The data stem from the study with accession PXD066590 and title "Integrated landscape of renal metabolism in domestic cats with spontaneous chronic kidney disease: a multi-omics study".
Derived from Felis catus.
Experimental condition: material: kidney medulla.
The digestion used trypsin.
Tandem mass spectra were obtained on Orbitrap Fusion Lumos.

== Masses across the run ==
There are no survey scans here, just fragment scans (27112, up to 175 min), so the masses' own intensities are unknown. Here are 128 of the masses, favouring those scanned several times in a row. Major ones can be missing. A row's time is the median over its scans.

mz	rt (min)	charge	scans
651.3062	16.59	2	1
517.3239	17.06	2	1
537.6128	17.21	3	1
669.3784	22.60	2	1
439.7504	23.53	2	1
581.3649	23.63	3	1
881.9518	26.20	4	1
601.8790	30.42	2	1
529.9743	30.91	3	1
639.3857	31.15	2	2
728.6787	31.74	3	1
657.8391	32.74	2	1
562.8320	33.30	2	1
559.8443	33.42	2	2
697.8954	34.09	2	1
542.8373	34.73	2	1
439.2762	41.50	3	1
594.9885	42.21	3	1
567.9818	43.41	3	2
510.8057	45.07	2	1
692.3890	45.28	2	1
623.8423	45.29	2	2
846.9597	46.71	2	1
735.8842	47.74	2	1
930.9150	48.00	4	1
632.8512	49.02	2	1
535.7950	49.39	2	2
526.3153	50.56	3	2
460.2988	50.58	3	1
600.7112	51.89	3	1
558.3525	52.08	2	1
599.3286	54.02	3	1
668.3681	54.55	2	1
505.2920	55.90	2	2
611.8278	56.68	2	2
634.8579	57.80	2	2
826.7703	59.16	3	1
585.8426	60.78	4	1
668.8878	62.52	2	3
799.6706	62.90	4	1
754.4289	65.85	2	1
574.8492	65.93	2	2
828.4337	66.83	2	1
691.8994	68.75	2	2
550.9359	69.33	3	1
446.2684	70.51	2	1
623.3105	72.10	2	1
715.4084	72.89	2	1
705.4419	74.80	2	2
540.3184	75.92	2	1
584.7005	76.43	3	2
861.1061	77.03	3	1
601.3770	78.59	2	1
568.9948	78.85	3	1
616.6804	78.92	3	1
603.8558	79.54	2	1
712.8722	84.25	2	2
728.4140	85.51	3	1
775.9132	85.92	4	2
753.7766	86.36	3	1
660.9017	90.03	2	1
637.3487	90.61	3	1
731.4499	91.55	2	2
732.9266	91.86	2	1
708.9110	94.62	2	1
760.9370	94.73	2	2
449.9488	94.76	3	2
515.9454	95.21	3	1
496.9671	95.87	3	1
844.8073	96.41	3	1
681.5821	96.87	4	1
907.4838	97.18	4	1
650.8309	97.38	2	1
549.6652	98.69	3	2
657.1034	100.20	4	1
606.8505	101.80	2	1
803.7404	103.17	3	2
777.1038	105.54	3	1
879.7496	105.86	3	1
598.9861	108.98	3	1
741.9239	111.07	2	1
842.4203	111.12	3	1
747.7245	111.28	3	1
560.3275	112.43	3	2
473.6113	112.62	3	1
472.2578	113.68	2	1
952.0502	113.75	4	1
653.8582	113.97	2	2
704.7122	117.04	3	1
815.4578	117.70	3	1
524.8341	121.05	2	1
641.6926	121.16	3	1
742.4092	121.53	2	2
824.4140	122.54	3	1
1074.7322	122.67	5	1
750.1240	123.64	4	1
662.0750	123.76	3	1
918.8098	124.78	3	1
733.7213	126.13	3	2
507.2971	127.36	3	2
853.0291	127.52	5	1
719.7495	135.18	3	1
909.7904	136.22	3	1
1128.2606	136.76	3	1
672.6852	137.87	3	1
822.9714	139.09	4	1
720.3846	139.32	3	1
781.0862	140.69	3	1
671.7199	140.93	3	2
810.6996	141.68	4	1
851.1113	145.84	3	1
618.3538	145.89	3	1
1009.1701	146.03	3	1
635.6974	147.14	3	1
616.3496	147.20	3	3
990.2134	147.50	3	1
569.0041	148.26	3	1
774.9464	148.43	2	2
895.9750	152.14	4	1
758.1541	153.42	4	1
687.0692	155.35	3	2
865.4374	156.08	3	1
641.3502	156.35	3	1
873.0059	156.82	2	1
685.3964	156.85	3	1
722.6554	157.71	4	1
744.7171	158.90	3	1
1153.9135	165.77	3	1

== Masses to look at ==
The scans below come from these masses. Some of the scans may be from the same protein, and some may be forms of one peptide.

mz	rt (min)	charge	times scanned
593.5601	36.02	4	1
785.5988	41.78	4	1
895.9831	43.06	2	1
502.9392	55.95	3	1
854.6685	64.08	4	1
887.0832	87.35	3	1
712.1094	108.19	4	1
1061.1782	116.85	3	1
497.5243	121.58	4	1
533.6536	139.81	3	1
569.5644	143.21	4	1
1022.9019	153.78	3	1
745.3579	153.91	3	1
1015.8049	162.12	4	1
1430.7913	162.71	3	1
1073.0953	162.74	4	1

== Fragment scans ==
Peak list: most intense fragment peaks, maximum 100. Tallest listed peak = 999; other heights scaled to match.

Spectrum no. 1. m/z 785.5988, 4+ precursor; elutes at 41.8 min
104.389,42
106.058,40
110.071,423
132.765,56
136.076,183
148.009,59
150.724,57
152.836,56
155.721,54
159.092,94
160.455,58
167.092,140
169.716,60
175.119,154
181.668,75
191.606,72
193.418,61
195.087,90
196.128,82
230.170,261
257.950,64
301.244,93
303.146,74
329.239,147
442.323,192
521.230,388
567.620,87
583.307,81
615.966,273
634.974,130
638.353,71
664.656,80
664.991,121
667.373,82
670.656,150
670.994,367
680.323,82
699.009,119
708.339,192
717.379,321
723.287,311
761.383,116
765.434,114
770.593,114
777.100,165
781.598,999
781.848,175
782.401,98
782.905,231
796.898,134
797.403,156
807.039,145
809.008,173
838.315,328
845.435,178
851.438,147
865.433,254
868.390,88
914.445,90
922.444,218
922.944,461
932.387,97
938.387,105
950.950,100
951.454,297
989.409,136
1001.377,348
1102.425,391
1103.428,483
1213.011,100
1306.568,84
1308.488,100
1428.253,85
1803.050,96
ID: [+229.1629]-VIC[+57.0215]DGAYRPVC[+57.0215]AHDGHTYDSDC[+57.0215]WR
Est. probability: 0.99
Protein: Agrin (AGRN, A0ABI7YBZ4)
Annotated peaks:
- y1, 175.119
- y3, 521.230
- y5, 723.287
- y6, 838.315
- y7, 1001.377
- y8, 1102.425
- b1, 329.239
- b2, 442.323
- b4, 717.379
- b6, 845.435
- b14²⁺, 922.444
- b15²⁺, 950.950
- a1, 301.244
- imm(H), 110.071
- imm(Y), 136.076
- imm(W), 159.092
- cleaved tag, 230.170
- b14²⁺ M+1, 922.944
- y8 M+1, 1103.428

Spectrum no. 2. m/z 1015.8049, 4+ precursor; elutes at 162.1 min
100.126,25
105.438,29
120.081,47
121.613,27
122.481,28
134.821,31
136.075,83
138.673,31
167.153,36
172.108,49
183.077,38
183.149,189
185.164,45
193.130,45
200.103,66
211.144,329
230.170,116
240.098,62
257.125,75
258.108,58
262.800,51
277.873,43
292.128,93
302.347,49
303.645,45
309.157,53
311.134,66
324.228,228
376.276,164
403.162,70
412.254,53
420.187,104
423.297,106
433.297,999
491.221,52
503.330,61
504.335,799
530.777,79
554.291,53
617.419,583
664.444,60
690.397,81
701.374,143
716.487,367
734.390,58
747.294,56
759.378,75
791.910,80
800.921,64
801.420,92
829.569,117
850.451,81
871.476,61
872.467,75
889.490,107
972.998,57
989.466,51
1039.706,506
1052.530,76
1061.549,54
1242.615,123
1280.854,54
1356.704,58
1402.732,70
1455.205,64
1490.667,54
ID: QAPQTIHLPSGEILDVFDAAEQYQQAGLPLIVLAGK[+229.1629]
Est. probability: 0.90
Protein: Iron-responsive element-binding protein 1 (ACO1, A0ABI7X6T6)
Annotated peaks:
- y1, 376.276
- y2, 433.297
- y3, 504.335
- y4, 617.419
- y5, 716.487
- y6, 829.569
- y8, 1039.706
- y11, 1280.854
- b2, 200.103
- b8, 889.490
- b15²⁺, 800.921
- b16²⁺, 850.451
- b20²⁺, 1052.530
- b2-NH3, 183.077
- b7-NH3, 759.378
- b8-H2O, 871.476
- b8-NH3, 872.467
- b12-NH3, 1242.615
- b15-H2O²⁺, 791.910
- b18-NH3²⁺, 972.998
- a2, 172.108
- LP-CO internal, 183.149
- LP internal, 211.144
- EQ-H2O internal, 240.098
- QQ internal, 257.125
- EQ internal, 258.108
- QY internal, 292.128
- LPL internal, 324.228
- QYQ internal, 420.187
- PLIV internal, 423.297
- PQTIHL internal, 690.397
- imm(F), 120.081
- imm(Y), 136.075
- cleaved tag, 230.170
- b15²⁺ M+1, 801.420

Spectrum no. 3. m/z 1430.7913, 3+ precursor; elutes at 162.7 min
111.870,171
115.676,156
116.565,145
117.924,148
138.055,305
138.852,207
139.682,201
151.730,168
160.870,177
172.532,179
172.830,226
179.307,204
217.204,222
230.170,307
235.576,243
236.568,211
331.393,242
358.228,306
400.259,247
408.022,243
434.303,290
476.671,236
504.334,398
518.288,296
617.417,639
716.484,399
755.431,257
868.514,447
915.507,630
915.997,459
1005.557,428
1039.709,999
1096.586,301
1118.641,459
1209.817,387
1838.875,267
ID: [+229.1629]-QAPQTIHLPSGEILDVFDAAEQYQQAGLPLIVLAGK[+229.1629] with an M+1 precursor
Est. probability: 0.90
Protein: Iron-responsive element-binding protein 1 (ACO1, A0ABI7X6T6)
Annotated peaks:
- y3, 504.334
- y4, 617.417
- y5, 716.484
- y8, 1039.709
- y10, 1209.817
- b1, 358.228
- b5, 755.431
- b6, 868.514
- b7, 1005.557
- b8, 1118.641
- b15²⁺, 915.507
- cleaved tag, 230.170

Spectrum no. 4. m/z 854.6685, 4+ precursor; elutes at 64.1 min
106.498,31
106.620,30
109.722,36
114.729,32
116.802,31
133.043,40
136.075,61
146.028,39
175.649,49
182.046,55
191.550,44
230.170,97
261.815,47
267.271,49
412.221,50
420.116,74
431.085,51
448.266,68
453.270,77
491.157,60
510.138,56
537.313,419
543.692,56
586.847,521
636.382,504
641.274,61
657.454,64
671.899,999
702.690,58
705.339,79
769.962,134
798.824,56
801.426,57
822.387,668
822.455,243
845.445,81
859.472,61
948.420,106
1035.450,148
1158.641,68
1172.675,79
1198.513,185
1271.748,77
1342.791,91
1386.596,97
ID: [+229.1629]-K[+229.1629]SAC[+57.0215]PAVVAPVC[+57.0215]GSDASTYSNEC[+57.0215]ELQR with an M+1 precursor
Est. probability: 0.90
Protein: Agrin (AGRN, A0ABI7YBZ4)
Annotated peaks:
- y5, 705.339
- y7, 948.420
- y8, 1035.450
- y9, 1198.513
- y11, 1386.596
- b4²⁺, 453.270
- b6²⁺, 537.313
- b7, 1172.675
- b7²⁺, 586.847
- b8, 1271.748
- b8²⁺, 636.382
- b9, 1342.791
- b9²⁺, 671.899
- b11²⁺, 769.962
- y10-H2O²⁺, 641.274
- C[+57.0215]GSD internal, 420.116
- SNEC[+57.0215] internal, 491.157
- imm(C(cam)), 133.043
- imm(Y), 136.075
- cleaved tag, 230.170

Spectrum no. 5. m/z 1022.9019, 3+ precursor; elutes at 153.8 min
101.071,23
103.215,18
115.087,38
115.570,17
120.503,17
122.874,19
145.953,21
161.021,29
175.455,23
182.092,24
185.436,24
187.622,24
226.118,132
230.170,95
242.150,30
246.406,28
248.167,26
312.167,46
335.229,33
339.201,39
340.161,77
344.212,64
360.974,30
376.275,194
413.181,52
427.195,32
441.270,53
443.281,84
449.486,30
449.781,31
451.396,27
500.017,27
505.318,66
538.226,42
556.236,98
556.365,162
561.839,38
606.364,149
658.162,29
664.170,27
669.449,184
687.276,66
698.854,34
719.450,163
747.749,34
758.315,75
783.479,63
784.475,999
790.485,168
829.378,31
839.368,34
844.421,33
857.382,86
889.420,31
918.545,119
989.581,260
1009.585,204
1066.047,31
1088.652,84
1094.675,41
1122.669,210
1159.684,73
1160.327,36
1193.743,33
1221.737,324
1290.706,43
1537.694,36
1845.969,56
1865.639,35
ID: [+229.1629]-NVLLDPQLVPGGGASEMAVAQALTEK[+229.1629]
Est. probability: 0.99
Protein: T-complex protein 1 subunit gamma (CCT3, A0ABI7XF76)
Annotated peaks:
- y1, 376.275
- y2, 505.318
- y3, 606.364
- y4, 719.450
- y5, 790.485
- y6, 918.545
- y7, 989.581
- y8, 1088.652
- y9, 1159.684
- y17, 1845.969
- b1, 344.212
- b2, 443.281
- b3, 556.365
- b4, 669.449
- b5, 784.475
- b7, 1009.585
- b8, 1122.669
- b9, 1221.737
- a8, 1094.675
- a9, 1193.743
- PQ internal, 226.118
- QL internal, 242.150
- PQL internal, 339.201
- PGGGA internal, 340.161
- PGGGAS internal, 427.195
- VLLD internal, 441.270
- imm(Q), 101.071
- cleaved tag, 230.170

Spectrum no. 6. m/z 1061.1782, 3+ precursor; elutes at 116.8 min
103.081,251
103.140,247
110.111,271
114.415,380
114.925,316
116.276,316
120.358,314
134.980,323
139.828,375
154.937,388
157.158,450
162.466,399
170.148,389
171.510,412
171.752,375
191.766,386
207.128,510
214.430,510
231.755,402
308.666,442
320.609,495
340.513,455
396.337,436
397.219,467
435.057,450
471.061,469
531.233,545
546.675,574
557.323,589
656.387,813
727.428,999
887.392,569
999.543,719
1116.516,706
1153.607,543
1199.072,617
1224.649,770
ID: [+229.1629]-QAQVATGGGPGAPPGSQPDYSAAWAEYYR
Est. probability: 0.90
Protein: K Homology domain-containing protein (KHSRP, A0ABI8ASL3)
Annotated peaks:
- y6, 887.392
- y9, 1116.516
- b3, 557.323
- b4, 656.387
- b5, 727.428
- b9, 999.543
- b11, 1153.607
- b12, 1224.649

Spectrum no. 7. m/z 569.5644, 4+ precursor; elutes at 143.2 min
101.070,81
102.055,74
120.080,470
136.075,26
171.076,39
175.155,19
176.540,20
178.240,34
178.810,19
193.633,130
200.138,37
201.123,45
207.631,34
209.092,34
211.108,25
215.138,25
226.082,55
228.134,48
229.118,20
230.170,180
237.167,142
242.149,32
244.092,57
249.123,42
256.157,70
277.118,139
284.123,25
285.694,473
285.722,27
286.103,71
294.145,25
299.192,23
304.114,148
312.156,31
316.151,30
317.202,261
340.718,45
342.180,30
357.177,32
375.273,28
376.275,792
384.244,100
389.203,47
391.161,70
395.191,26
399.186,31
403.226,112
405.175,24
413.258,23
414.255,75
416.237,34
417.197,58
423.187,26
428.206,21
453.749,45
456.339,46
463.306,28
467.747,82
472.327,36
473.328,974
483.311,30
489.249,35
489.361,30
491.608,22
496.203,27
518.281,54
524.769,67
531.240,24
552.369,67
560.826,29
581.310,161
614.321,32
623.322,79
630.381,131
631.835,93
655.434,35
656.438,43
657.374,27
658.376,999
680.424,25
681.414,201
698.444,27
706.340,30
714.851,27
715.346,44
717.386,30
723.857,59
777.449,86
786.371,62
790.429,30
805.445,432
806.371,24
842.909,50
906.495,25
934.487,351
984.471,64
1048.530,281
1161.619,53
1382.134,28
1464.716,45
ID: [+229.1629]-SPPFFENLTSDIQPPK[+229.1629]
Est. probability: 0.99
Protein: Iron-responsive element-binding protein 1 (ACO1, A0ABI7X6T6)
Annotated peaks:
- y1, 376.275
- y2, 473.328
- y2²⁺, 237.167
- y3²⁺, 285.694
- y4, 698.444
- b1, 317.202
- b2, 414.255
- b4, 658.376
- b5, 805.445
- b6, 934.487
- b7, 1048.530
- b8, 1161.619
- b11, 1464.716
- y3-H2O, 552.369
- y4-H2O, 680.424
- y4-NH3, 681.414
- a3, 483.311
- a4, 630.381
- a5, 777.449
- a6, 906.495
- NL-CO internal, 200.138
- DI-CO internal, 201.123
- LT internal, 215.138
- EN-H2O internal, 226.082
- NL internal, 228.134
- DI internal, 229.118
- IQ internal, 242.149
- EN internal, 244.092
- FE-CO internal, 249.123
- FE internal, 277.118
- TSD-H2O internal, 286.103
- TSD internal, 304.114
- SDI internal, 316.151
- PPF internal, 342.180
- ENL internal, 357.177
- FEN internal, 391.161
- LTSD internal, 417.197
- PPFF internal, 489.249
- imm(Q), 101.070
- imm(E), 102.055
- imm(F), 120.080
- cleaved tag, 230.170

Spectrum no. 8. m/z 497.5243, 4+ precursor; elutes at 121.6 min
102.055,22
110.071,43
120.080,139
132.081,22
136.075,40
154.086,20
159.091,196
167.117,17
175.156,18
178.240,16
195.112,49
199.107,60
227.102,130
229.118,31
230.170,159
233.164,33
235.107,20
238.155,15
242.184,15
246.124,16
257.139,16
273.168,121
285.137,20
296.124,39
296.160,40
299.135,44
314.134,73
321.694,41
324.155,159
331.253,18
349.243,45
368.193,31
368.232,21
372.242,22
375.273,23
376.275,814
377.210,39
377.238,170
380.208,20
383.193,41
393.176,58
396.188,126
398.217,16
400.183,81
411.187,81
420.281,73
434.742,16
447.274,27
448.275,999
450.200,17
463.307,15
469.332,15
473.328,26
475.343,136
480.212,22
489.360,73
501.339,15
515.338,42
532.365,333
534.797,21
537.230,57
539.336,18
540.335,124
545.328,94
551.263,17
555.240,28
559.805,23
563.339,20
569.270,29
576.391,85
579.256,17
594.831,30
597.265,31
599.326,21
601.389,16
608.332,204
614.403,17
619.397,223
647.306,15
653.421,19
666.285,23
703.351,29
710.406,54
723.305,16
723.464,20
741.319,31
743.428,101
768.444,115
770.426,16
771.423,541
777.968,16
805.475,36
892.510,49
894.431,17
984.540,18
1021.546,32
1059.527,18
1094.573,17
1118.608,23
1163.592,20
ID: [+229.1629]-FAPPEPPESWSGVK[+229.1629] with an M+1 precursor
Est. probability: 0.99
Protein: Carboxylic ester hydrolase (CES2, A0ABI7W7D5)
Annotated peaks:
- y1, 376.275
- y2, 475.343
- y3, 532.365
- y4, 619.397
- y5, 805.475
- y6, 892.510
- y7, 1021.546
- y8, 1118.608
- y8²⁺, 559.805
- y9²⁺, 608.332
- b1, 377.238
- b2, 448.275
- b3, 545.328
- b5, 771.423
- b8, 1094.573
- y3-NH3, 515.338
- y4-H2O, 601.389
- y9-H2O²⁺, 599.326
- b9-H2O, 1163.592
- a1, 349.243
- a2, 420.281
- a5, 743.428
- PP-CO internal, 167.117
- PP internal, 195.112
- PE-CO internal, 199.107
- PE internal, 227.102
- PES-H2O internal, 296.124
- PES internal, 314.134
- PPE internal, 324.155
- PPES internal, 411.187
- PPESW internal, 597.265
- PPEPPE internal, 647.306
- imm(E), 102.055
- imm(F), 120.080
- imm(W), 159.091
- cleaved tag, 230.170

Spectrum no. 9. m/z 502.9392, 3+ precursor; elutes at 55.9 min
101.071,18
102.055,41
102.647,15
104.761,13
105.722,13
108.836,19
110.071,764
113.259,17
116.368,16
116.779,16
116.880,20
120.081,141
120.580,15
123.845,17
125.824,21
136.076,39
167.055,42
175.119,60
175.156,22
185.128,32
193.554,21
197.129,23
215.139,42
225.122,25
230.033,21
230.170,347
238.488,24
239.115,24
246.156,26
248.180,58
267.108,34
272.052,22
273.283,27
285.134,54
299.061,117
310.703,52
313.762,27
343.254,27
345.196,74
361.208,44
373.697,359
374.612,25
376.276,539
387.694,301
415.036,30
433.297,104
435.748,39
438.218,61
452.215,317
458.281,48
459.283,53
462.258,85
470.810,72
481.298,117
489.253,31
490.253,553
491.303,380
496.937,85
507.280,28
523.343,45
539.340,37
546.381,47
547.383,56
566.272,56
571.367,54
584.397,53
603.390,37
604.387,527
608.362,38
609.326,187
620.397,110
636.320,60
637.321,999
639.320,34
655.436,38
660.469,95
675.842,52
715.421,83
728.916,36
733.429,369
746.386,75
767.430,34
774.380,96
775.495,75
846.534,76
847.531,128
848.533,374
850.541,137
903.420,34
ID: [+229.1629]-MEFHELDK[+229.1629]
Est. probability: 0.99
Protein: Phosphomannomutase (PMM2, A0ABI7WP65)
Annotated peaks:
- y1, 376.276
- y2, 491.303
- y2²⁺, 246.156
- y3, 604.387
- y4, 733.429
- y5²⁺, 435.748
- b1, 361.208
- b2, 490.253
- b3, 637.321
- b4, 774.380
- b4²⁺, 387.694
- b5, 903.420
- b5²⁺, 452.215
- b7²⁺, 566.272
- y4-H2O, 715.421
- a2, 462.258
- a3, 609.326
- a4, 746.386
- precursor-H2O³⁺, 496.937
- HE-CO internal, 239.115
- HE internal, 267.108
- FH internal, 285.134
- imm(E), 102.055
- imm(H), 110.071
- imm(F), 120.081
- cleaved tag, 230.170

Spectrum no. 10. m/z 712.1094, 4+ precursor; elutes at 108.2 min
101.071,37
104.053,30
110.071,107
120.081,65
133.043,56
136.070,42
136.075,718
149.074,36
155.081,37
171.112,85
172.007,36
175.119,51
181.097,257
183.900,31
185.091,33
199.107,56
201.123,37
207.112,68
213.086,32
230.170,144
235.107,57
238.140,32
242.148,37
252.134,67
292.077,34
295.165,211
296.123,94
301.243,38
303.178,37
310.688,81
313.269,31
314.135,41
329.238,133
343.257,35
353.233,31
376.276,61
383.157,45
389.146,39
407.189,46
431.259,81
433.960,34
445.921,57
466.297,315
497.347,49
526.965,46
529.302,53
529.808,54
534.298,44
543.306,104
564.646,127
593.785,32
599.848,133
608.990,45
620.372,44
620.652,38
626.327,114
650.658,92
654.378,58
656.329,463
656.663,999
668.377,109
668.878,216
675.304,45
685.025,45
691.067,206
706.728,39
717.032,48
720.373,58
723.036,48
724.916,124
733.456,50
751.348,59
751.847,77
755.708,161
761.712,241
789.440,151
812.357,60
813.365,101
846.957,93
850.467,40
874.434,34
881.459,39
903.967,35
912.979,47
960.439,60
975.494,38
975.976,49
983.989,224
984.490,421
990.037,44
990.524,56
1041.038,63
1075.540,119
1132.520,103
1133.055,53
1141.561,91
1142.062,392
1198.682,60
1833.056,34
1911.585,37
ID: [+229.1629]-VHPGIQSHIHIENC[+57.0215]DLSDPTAYL
Est. probability: 0.99
Protein: M23ase beta-sheet core domain-containing protein (LECT2, A0ABI7Y7B8)
Annotated peaks:
- y2, 295.165
- b1, 329.238
- b2, 466.297
- b4, 620.372
- b4²⁺, 310.688
- b5, 733.456
- b6²⁺, 431.259
- b8²⁺, 543.306
- b9, 1198.682
- b9²⁺, 599.848
- b10²⁺, 668.377
- b10³⁺, 445.921
- b11²⁺, 724.916
- b12²⁺, 789.440
- b13³⁺, 564.646
- b15²⁺, 983.989
- b15³⁺, 656.329
- b17³⁺, 723.036
- b18²⁺, 1141.561
- b8-H2O²⁺, 534.298
- b17-NH3²⁺, 1075.540
- b18-NH3²⁺, 1133.055
- a1, 301.243
- DPT-H2O internal, 296.123
- DPT internal, 314.135
- C[+57.0215]DL internal, 389.146
- imm(Q), 101.071
- imm(H), 110.071
- imm(C(cam)), 133.043
- imm(Y), 136.075
- cleaved tag, 230.170
- b15³⁺ M+1, 656.663
- b15²⁺ M+1, 984.490

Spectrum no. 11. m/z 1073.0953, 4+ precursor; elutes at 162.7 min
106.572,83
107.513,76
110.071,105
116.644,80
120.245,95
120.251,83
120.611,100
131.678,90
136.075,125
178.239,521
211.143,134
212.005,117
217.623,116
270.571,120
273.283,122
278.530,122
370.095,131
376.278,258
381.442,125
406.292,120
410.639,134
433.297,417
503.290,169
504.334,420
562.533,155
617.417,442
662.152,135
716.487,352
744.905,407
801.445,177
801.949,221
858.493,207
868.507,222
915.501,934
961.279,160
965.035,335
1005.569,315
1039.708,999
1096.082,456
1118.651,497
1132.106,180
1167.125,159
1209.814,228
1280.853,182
Against scan 2, the neutral mass is about 229.16 Da heavier. Shared peaks include that scan's y1, y2, y3, y4, y5, y8 and y11. Shifted by that mass, divided by the ion's charge: that scan's b8 to 1118.651, b15²⁺ to 915.501, b16²⁺ to 965.035, b20²⁺ to 1167.125.
ID: [+229.1629]-QAPQTIHLPSGEILDVFDAAEQYQQAGLPLIVLAGK[+229.1629]
Est. probability: 0.90
Protein: Iron-responsive element-binding protein 1 (ACO1, A0ABI7X6T6)
Annotated peaks:
- y1, 376.278
- y2, 433.297
- y3, 504.334
- y4, 617.417
- y5, 716.487
- y8, 1039.708
- y10, 1209.814
- y11, 1280.853
- b6, 868.507
- b7, 1005.569
- b7²⁺, 503.290
- b8, 1118.651
- b12²⁺, 744.905
- b13²⁺, 801.445
- b15²⁺, 915.501
- b16²⁺, 965.035
- b18²⁺, 1096.082
- b20²⁺, 1167.125
- LP internal, 211.143
- imm(H), 110.071
- imm(Y), 136.075
- b13²⁺ M+1, 801.949

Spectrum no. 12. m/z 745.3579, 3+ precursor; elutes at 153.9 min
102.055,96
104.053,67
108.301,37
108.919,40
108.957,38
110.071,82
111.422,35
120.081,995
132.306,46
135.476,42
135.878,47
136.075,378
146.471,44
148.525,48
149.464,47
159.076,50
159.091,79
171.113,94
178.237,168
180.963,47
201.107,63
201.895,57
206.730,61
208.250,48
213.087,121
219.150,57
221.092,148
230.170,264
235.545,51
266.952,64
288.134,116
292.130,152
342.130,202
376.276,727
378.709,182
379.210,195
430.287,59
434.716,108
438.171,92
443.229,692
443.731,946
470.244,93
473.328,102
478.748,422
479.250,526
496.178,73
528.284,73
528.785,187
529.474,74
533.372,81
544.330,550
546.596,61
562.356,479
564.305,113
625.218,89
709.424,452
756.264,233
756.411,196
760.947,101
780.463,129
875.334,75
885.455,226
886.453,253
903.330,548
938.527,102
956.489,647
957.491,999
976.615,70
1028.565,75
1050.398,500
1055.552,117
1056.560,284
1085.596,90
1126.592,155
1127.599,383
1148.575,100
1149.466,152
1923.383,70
ID: ADHGDEMFFVFGTAFWK[+229.1629]
Est. probability: 0.99
Protein: Carboxylic ester hydrolase (CES2, A0ABI7W7D5)
Annotated peaks:
- y1, 376.276
- y2, 562.356
- y3, 709.424
- y4, 780.463
- y6, 938.527
- y7, 1085.596
- b5, 496.178
- b6, 625.218
- b7, 756.264
- b8, 903.330
- b9, 1050.398
- b10, 1149.466
- a2, 159.076
- a8, 875.334
- imm(E), 102.055
- imm(M), 104.053
- imm(H), 110.071
- imm(F), 120.081
- imm(W), 159.091
- cleaved tag, 230.170

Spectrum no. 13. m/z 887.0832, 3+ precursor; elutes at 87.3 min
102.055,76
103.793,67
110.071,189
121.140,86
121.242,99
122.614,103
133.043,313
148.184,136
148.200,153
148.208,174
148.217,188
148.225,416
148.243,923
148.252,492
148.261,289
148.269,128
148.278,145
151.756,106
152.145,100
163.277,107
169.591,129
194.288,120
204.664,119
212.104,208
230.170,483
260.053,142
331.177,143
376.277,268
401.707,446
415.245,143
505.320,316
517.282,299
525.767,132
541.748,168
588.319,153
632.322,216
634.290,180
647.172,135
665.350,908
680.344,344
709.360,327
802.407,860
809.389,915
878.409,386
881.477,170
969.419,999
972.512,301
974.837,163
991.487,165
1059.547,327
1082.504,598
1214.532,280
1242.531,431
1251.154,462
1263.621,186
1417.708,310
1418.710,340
ID: [+229.1629]-EASYEC[+57.0215]LC[+57.0215]PGGFSGLHC[+57.0215]EK[+229.1629]
Est. probability: 0.99
Protein: Agrin (AGRN, A0ABI7YBZ4)
Annotated peaks:
- y1, 376.277
- y2, 505.320
- y3, 665.350
- y4, 802.407
- y4²⁺, 401.707
- y6, 972.512
- y7, 1059.547
- y9²⁺, 632.322
- y11, 1417.708
- y11²⁺, 709.360
- b3, 517.282
- b4, 680.344
- b5, 809.389
- b6, 969.419
- b7, 1082.504
- b8, 1242.531
- a8, 1214.532
- PGG internal, 212.104
- imm(E), 102.055
- imm(H), 110.071
- imm(C(cam)), 133.043
- cleaved tag, 230.170
- y11 M+1, 1418.710

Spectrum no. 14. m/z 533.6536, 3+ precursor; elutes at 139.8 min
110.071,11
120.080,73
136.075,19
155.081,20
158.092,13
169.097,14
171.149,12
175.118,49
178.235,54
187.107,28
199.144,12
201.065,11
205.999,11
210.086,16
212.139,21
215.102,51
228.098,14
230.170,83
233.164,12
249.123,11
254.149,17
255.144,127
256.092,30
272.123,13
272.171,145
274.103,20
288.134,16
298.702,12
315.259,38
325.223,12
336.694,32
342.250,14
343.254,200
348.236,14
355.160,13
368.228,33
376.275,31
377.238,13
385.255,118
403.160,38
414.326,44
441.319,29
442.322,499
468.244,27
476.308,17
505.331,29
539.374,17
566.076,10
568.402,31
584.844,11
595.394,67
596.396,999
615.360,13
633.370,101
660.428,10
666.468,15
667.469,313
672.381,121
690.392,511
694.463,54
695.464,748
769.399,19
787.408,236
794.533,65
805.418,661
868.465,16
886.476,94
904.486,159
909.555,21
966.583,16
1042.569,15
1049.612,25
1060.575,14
ID: [+229.1629]-IVPGVVDGTFLPR
Est. probability: 0.99
Protein: Carboxylic ester hydrolase (CES2, A0ABI7W7D5)
Annotated peaks:
- y1, 175.118
- y2, 272.171
- y3, 385.255
- y5, 633.370
- y6, 690.392
- y7, 805.418
- y8, 904.486
- y10, 1060.575
- b1, 343.254
- b2, 442.322
- b3, 539.374
- b4, 596.396
- b5, 695.464
- b6, 794.533
- b7, 909.555
- b8, 966.583
- y1-NH3, 158.092
- y2-NH3, 255.144
- y3-NH3, 368.228
- y5-H2O, 615.360
- y6-H2O, 672.381
- y6-H2O²⁺, 336.694
- y7-H2O, 787.408
- y8-H2O, 886.476
- y10-H2O, 1042.569
- b9-H2O, 1049.612
- a1, 315.259
- a2, 414.326
- a4, 568.402
- a5, 667.469
- PG internal, 155.081
- VV-CO internal, 171.149
- VD-CO internal, 187.107
- VV internal, 199.144
- VD internal, 215.102
- TF internal, 249.123
- VPG internal, 254.149
- DGT-H2O internal, 256.092
- VDG internal, 272.123
- DGT internal, 274.103
- PGVVD internal, 468.244
- imm(F), 120.080
- cleaved tag, 230.170

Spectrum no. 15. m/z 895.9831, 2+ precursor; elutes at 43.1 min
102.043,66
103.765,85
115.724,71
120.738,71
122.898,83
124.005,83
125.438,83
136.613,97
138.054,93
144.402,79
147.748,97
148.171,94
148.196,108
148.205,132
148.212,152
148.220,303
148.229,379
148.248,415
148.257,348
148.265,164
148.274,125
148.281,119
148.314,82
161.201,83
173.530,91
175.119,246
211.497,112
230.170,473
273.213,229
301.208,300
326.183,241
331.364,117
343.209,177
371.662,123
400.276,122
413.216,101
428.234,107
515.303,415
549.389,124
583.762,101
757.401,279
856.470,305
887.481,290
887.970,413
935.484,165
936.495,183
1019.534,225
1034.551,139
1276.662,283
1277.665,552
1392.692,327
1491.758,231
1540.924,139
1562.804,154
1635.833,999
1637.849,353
ID: [+229.1629]-AVDNQVYVATASPAR
Est. probability: 0.99
Protein: Omega-amidase NIT2 (NIT2, A0ABI7X8I0)
Annotated peaks:
- y1, 175.119
- y3, 343.209
- y9, 935.484
- y10, 1034.551
- y12, 1276.662
- b1, 301.208
- b2, 400.276
- b3, 515.303
- b5, 757.401
- b6, 856.470
- b7, 1019.534
- y3-NH3, 326.183
- y4-NH3, 413.216
- a1, 273.213
- precursor-NH3²⁺, 887.481
- cleaved tag, 230.170
- y9 M+1, 936.495

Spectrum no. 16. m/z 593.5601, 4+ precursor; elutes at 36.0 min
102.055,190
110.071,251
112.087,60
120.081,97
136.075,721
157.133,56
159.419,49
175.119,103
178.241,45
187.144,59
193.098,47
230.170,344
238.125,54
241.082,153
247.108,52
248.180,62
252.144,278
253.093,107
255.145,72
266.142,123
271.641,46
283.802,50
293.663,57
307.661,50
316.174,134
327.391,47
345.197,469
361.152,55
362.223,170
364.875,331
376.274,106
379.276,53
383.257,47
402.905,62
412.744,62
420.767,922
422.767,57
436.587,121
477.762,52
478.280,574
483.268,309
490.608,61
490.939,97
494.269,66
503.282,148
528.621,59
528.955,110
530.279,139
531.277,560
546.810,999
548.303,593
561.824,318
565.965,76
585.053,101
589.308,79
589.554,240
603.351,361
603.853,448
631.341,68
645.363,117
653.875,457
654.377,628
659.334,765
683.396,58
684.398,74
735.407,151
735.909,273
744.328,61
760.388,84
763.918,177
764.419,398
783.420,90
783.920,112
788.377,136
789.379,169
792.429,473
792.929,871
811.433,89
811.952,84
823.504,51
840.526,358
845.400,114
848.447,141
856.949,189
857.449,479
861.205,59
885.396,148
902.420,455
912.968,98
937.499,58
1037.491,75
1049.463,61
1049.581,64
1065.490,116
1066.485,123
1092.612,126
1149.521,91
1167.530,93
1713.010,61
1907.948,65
ID: [+229.1629]-DWQEGGYTIHDK[+229.1629]PNPR
Est. probability: 0.99
Protein: long-chain-fatty-acid--CoA ligase (ACSL4, A0ABI7XE63)
Annotated peaks:
- y1, 175.119
- y4, 483.268
- y5, 840.526
- y5²⁺, 420.767
- y6²⁺, 478.280
- y7, 1092.612
- y7²⁺, 546.810
- y7³⁺, 364.875
- y8²⁺, 603.351
- y9²⁺, 653.875
- y10²⁺, 735.407
- y10³⁺, 490.608
- y11²⁺, 763.918
- y12²⁺, 792.429
- y12³⁺, 528.621
- y13²⁺, 856.949
- b1, 345.197
- b2, 531.277
- b3, 659.334
- b4, 788.377
- b5, 845.400
- b6, 902.420
- b7, 1065.490
- y2-NH3, 255.145
- y5-NH3, 823.504
- y9-NH3²⁺, 645.363
- y12-H2O²⁺, 783.420
- y12-NH3²⁺, 783.920
- b6-NH3, 885.396
- a2, 503.282
- a3, 631.341
- a4, 760.388
- a7, 1037.491
- precursor-NH3⁴⁺, 589.308
- HD internal, 253.093
- imm(E), 102.055
- imm(H), 110.071
- imm(R-NH3), 112.087
- imm(Y), 136.075
- cleaved tag, 230.170
- y10³⁺ M+1, 490.939
- y12³⁺ M+1, 528.955
- y8²⁺ M+1, 603.853
- y9²⁺ M+1, 654.377
- y12²⁺ M+1, 792.929
- b7 M+1, 1066.485

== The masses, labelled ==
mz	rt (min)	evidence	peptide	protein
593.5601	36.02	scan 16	[+229.1629]-DWQEGGYTIHDK[+229.1629]PNPR	ACSL4
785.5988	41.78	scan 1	[+229.1629]-VIC[+57.0215]DGAYRPVC[+57.0215]AHDGHTYDSDC[+57.0215]WR	AGRN
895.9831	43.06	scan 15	[+229.1629]-AVDNQVYVATASPAR	NIT2
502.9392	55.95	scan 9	[+229.1629]-MEFHELDK[+229.1629]	PMM2
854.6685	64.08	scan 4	[+229.1629]-K[+229.1629]SAC[+57.0215]PAVVAPVC[+57.0215]GSDASTYSNEC[+57.0215]ELQR with an M+1 precursor	AGRN
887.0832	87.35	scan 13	[+229.1629]-EASYEC[+57.0215]LC[+57.0215]PGGFSGLHC[+57.0215]EK[+229.1629]	AGRN
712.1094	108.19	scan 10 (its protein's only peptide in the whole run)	[+229.1629]-VHPGIQSHIHIENC[+57.0215]DLSDPTAYL	LECT2 (rests on one peptide)
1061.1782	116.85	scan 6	[+229.1629]-QAQVATGGGPGAPPGSQPDYSAAWAEYYR	KHSRP
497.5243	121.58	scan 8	[+229.1629]-FAPPEPPESWSGVK[+229.1629] with an M+1 precursor	CES2
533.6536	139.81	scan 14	[+229.1629]-IVPGVVDGTFLPR	CES2
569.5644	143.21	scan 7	[+229.1629]-SPPFFENLTSDIQPPK[+229.1629]	ACO1
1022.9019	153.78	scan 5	[+229.1629]-NVLLDPQLVPGGGASEMAVAQALTEK[+229.1629]	CCT3
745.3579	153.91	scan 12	ADHGDEMFFVFGTAFWK[+229.1629]	CES2
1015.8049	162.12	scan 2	QAPQTIHLPSGEILDVFDAAEQYQQAGLPLIVLAGK[+229.1629]	ACO1
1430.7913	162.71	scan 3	[+229.1629]-QAPQTIHLPSGEILDVFDAAEQYQQAGLPLIVLAGK[+229.1629] with an M+1 precursor	ACO1
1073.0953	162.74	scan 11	[+229.1629]-QAPQTIHLPSGEILDVFDAAEQYQQAGLPLIVLAGK[+229.1629]	ACO1

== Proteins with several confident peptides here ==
- Scans 1, 4 and 13: 3 peptides of Agrin (AGRN, A0ABI7YBZ4). These scans cover residues 94-120, 314-337 and 1699-1717 of its 1919 residues.
- Scans 2, 3, 7 and 11: 2 peptides of Iron-responsive element-binding protein 1 (ACO1, A0ABI7X6T6). These scans cover residues 678-693 and 770-805 of its 922 residues.
- Scans 8, 12 and 14: 3 peptides of Carboxylic ester hydrolase (CES2, A0ABI7W7D5). These scans cover residues 92-105, 328-340 and 472-488 of its 611 residues.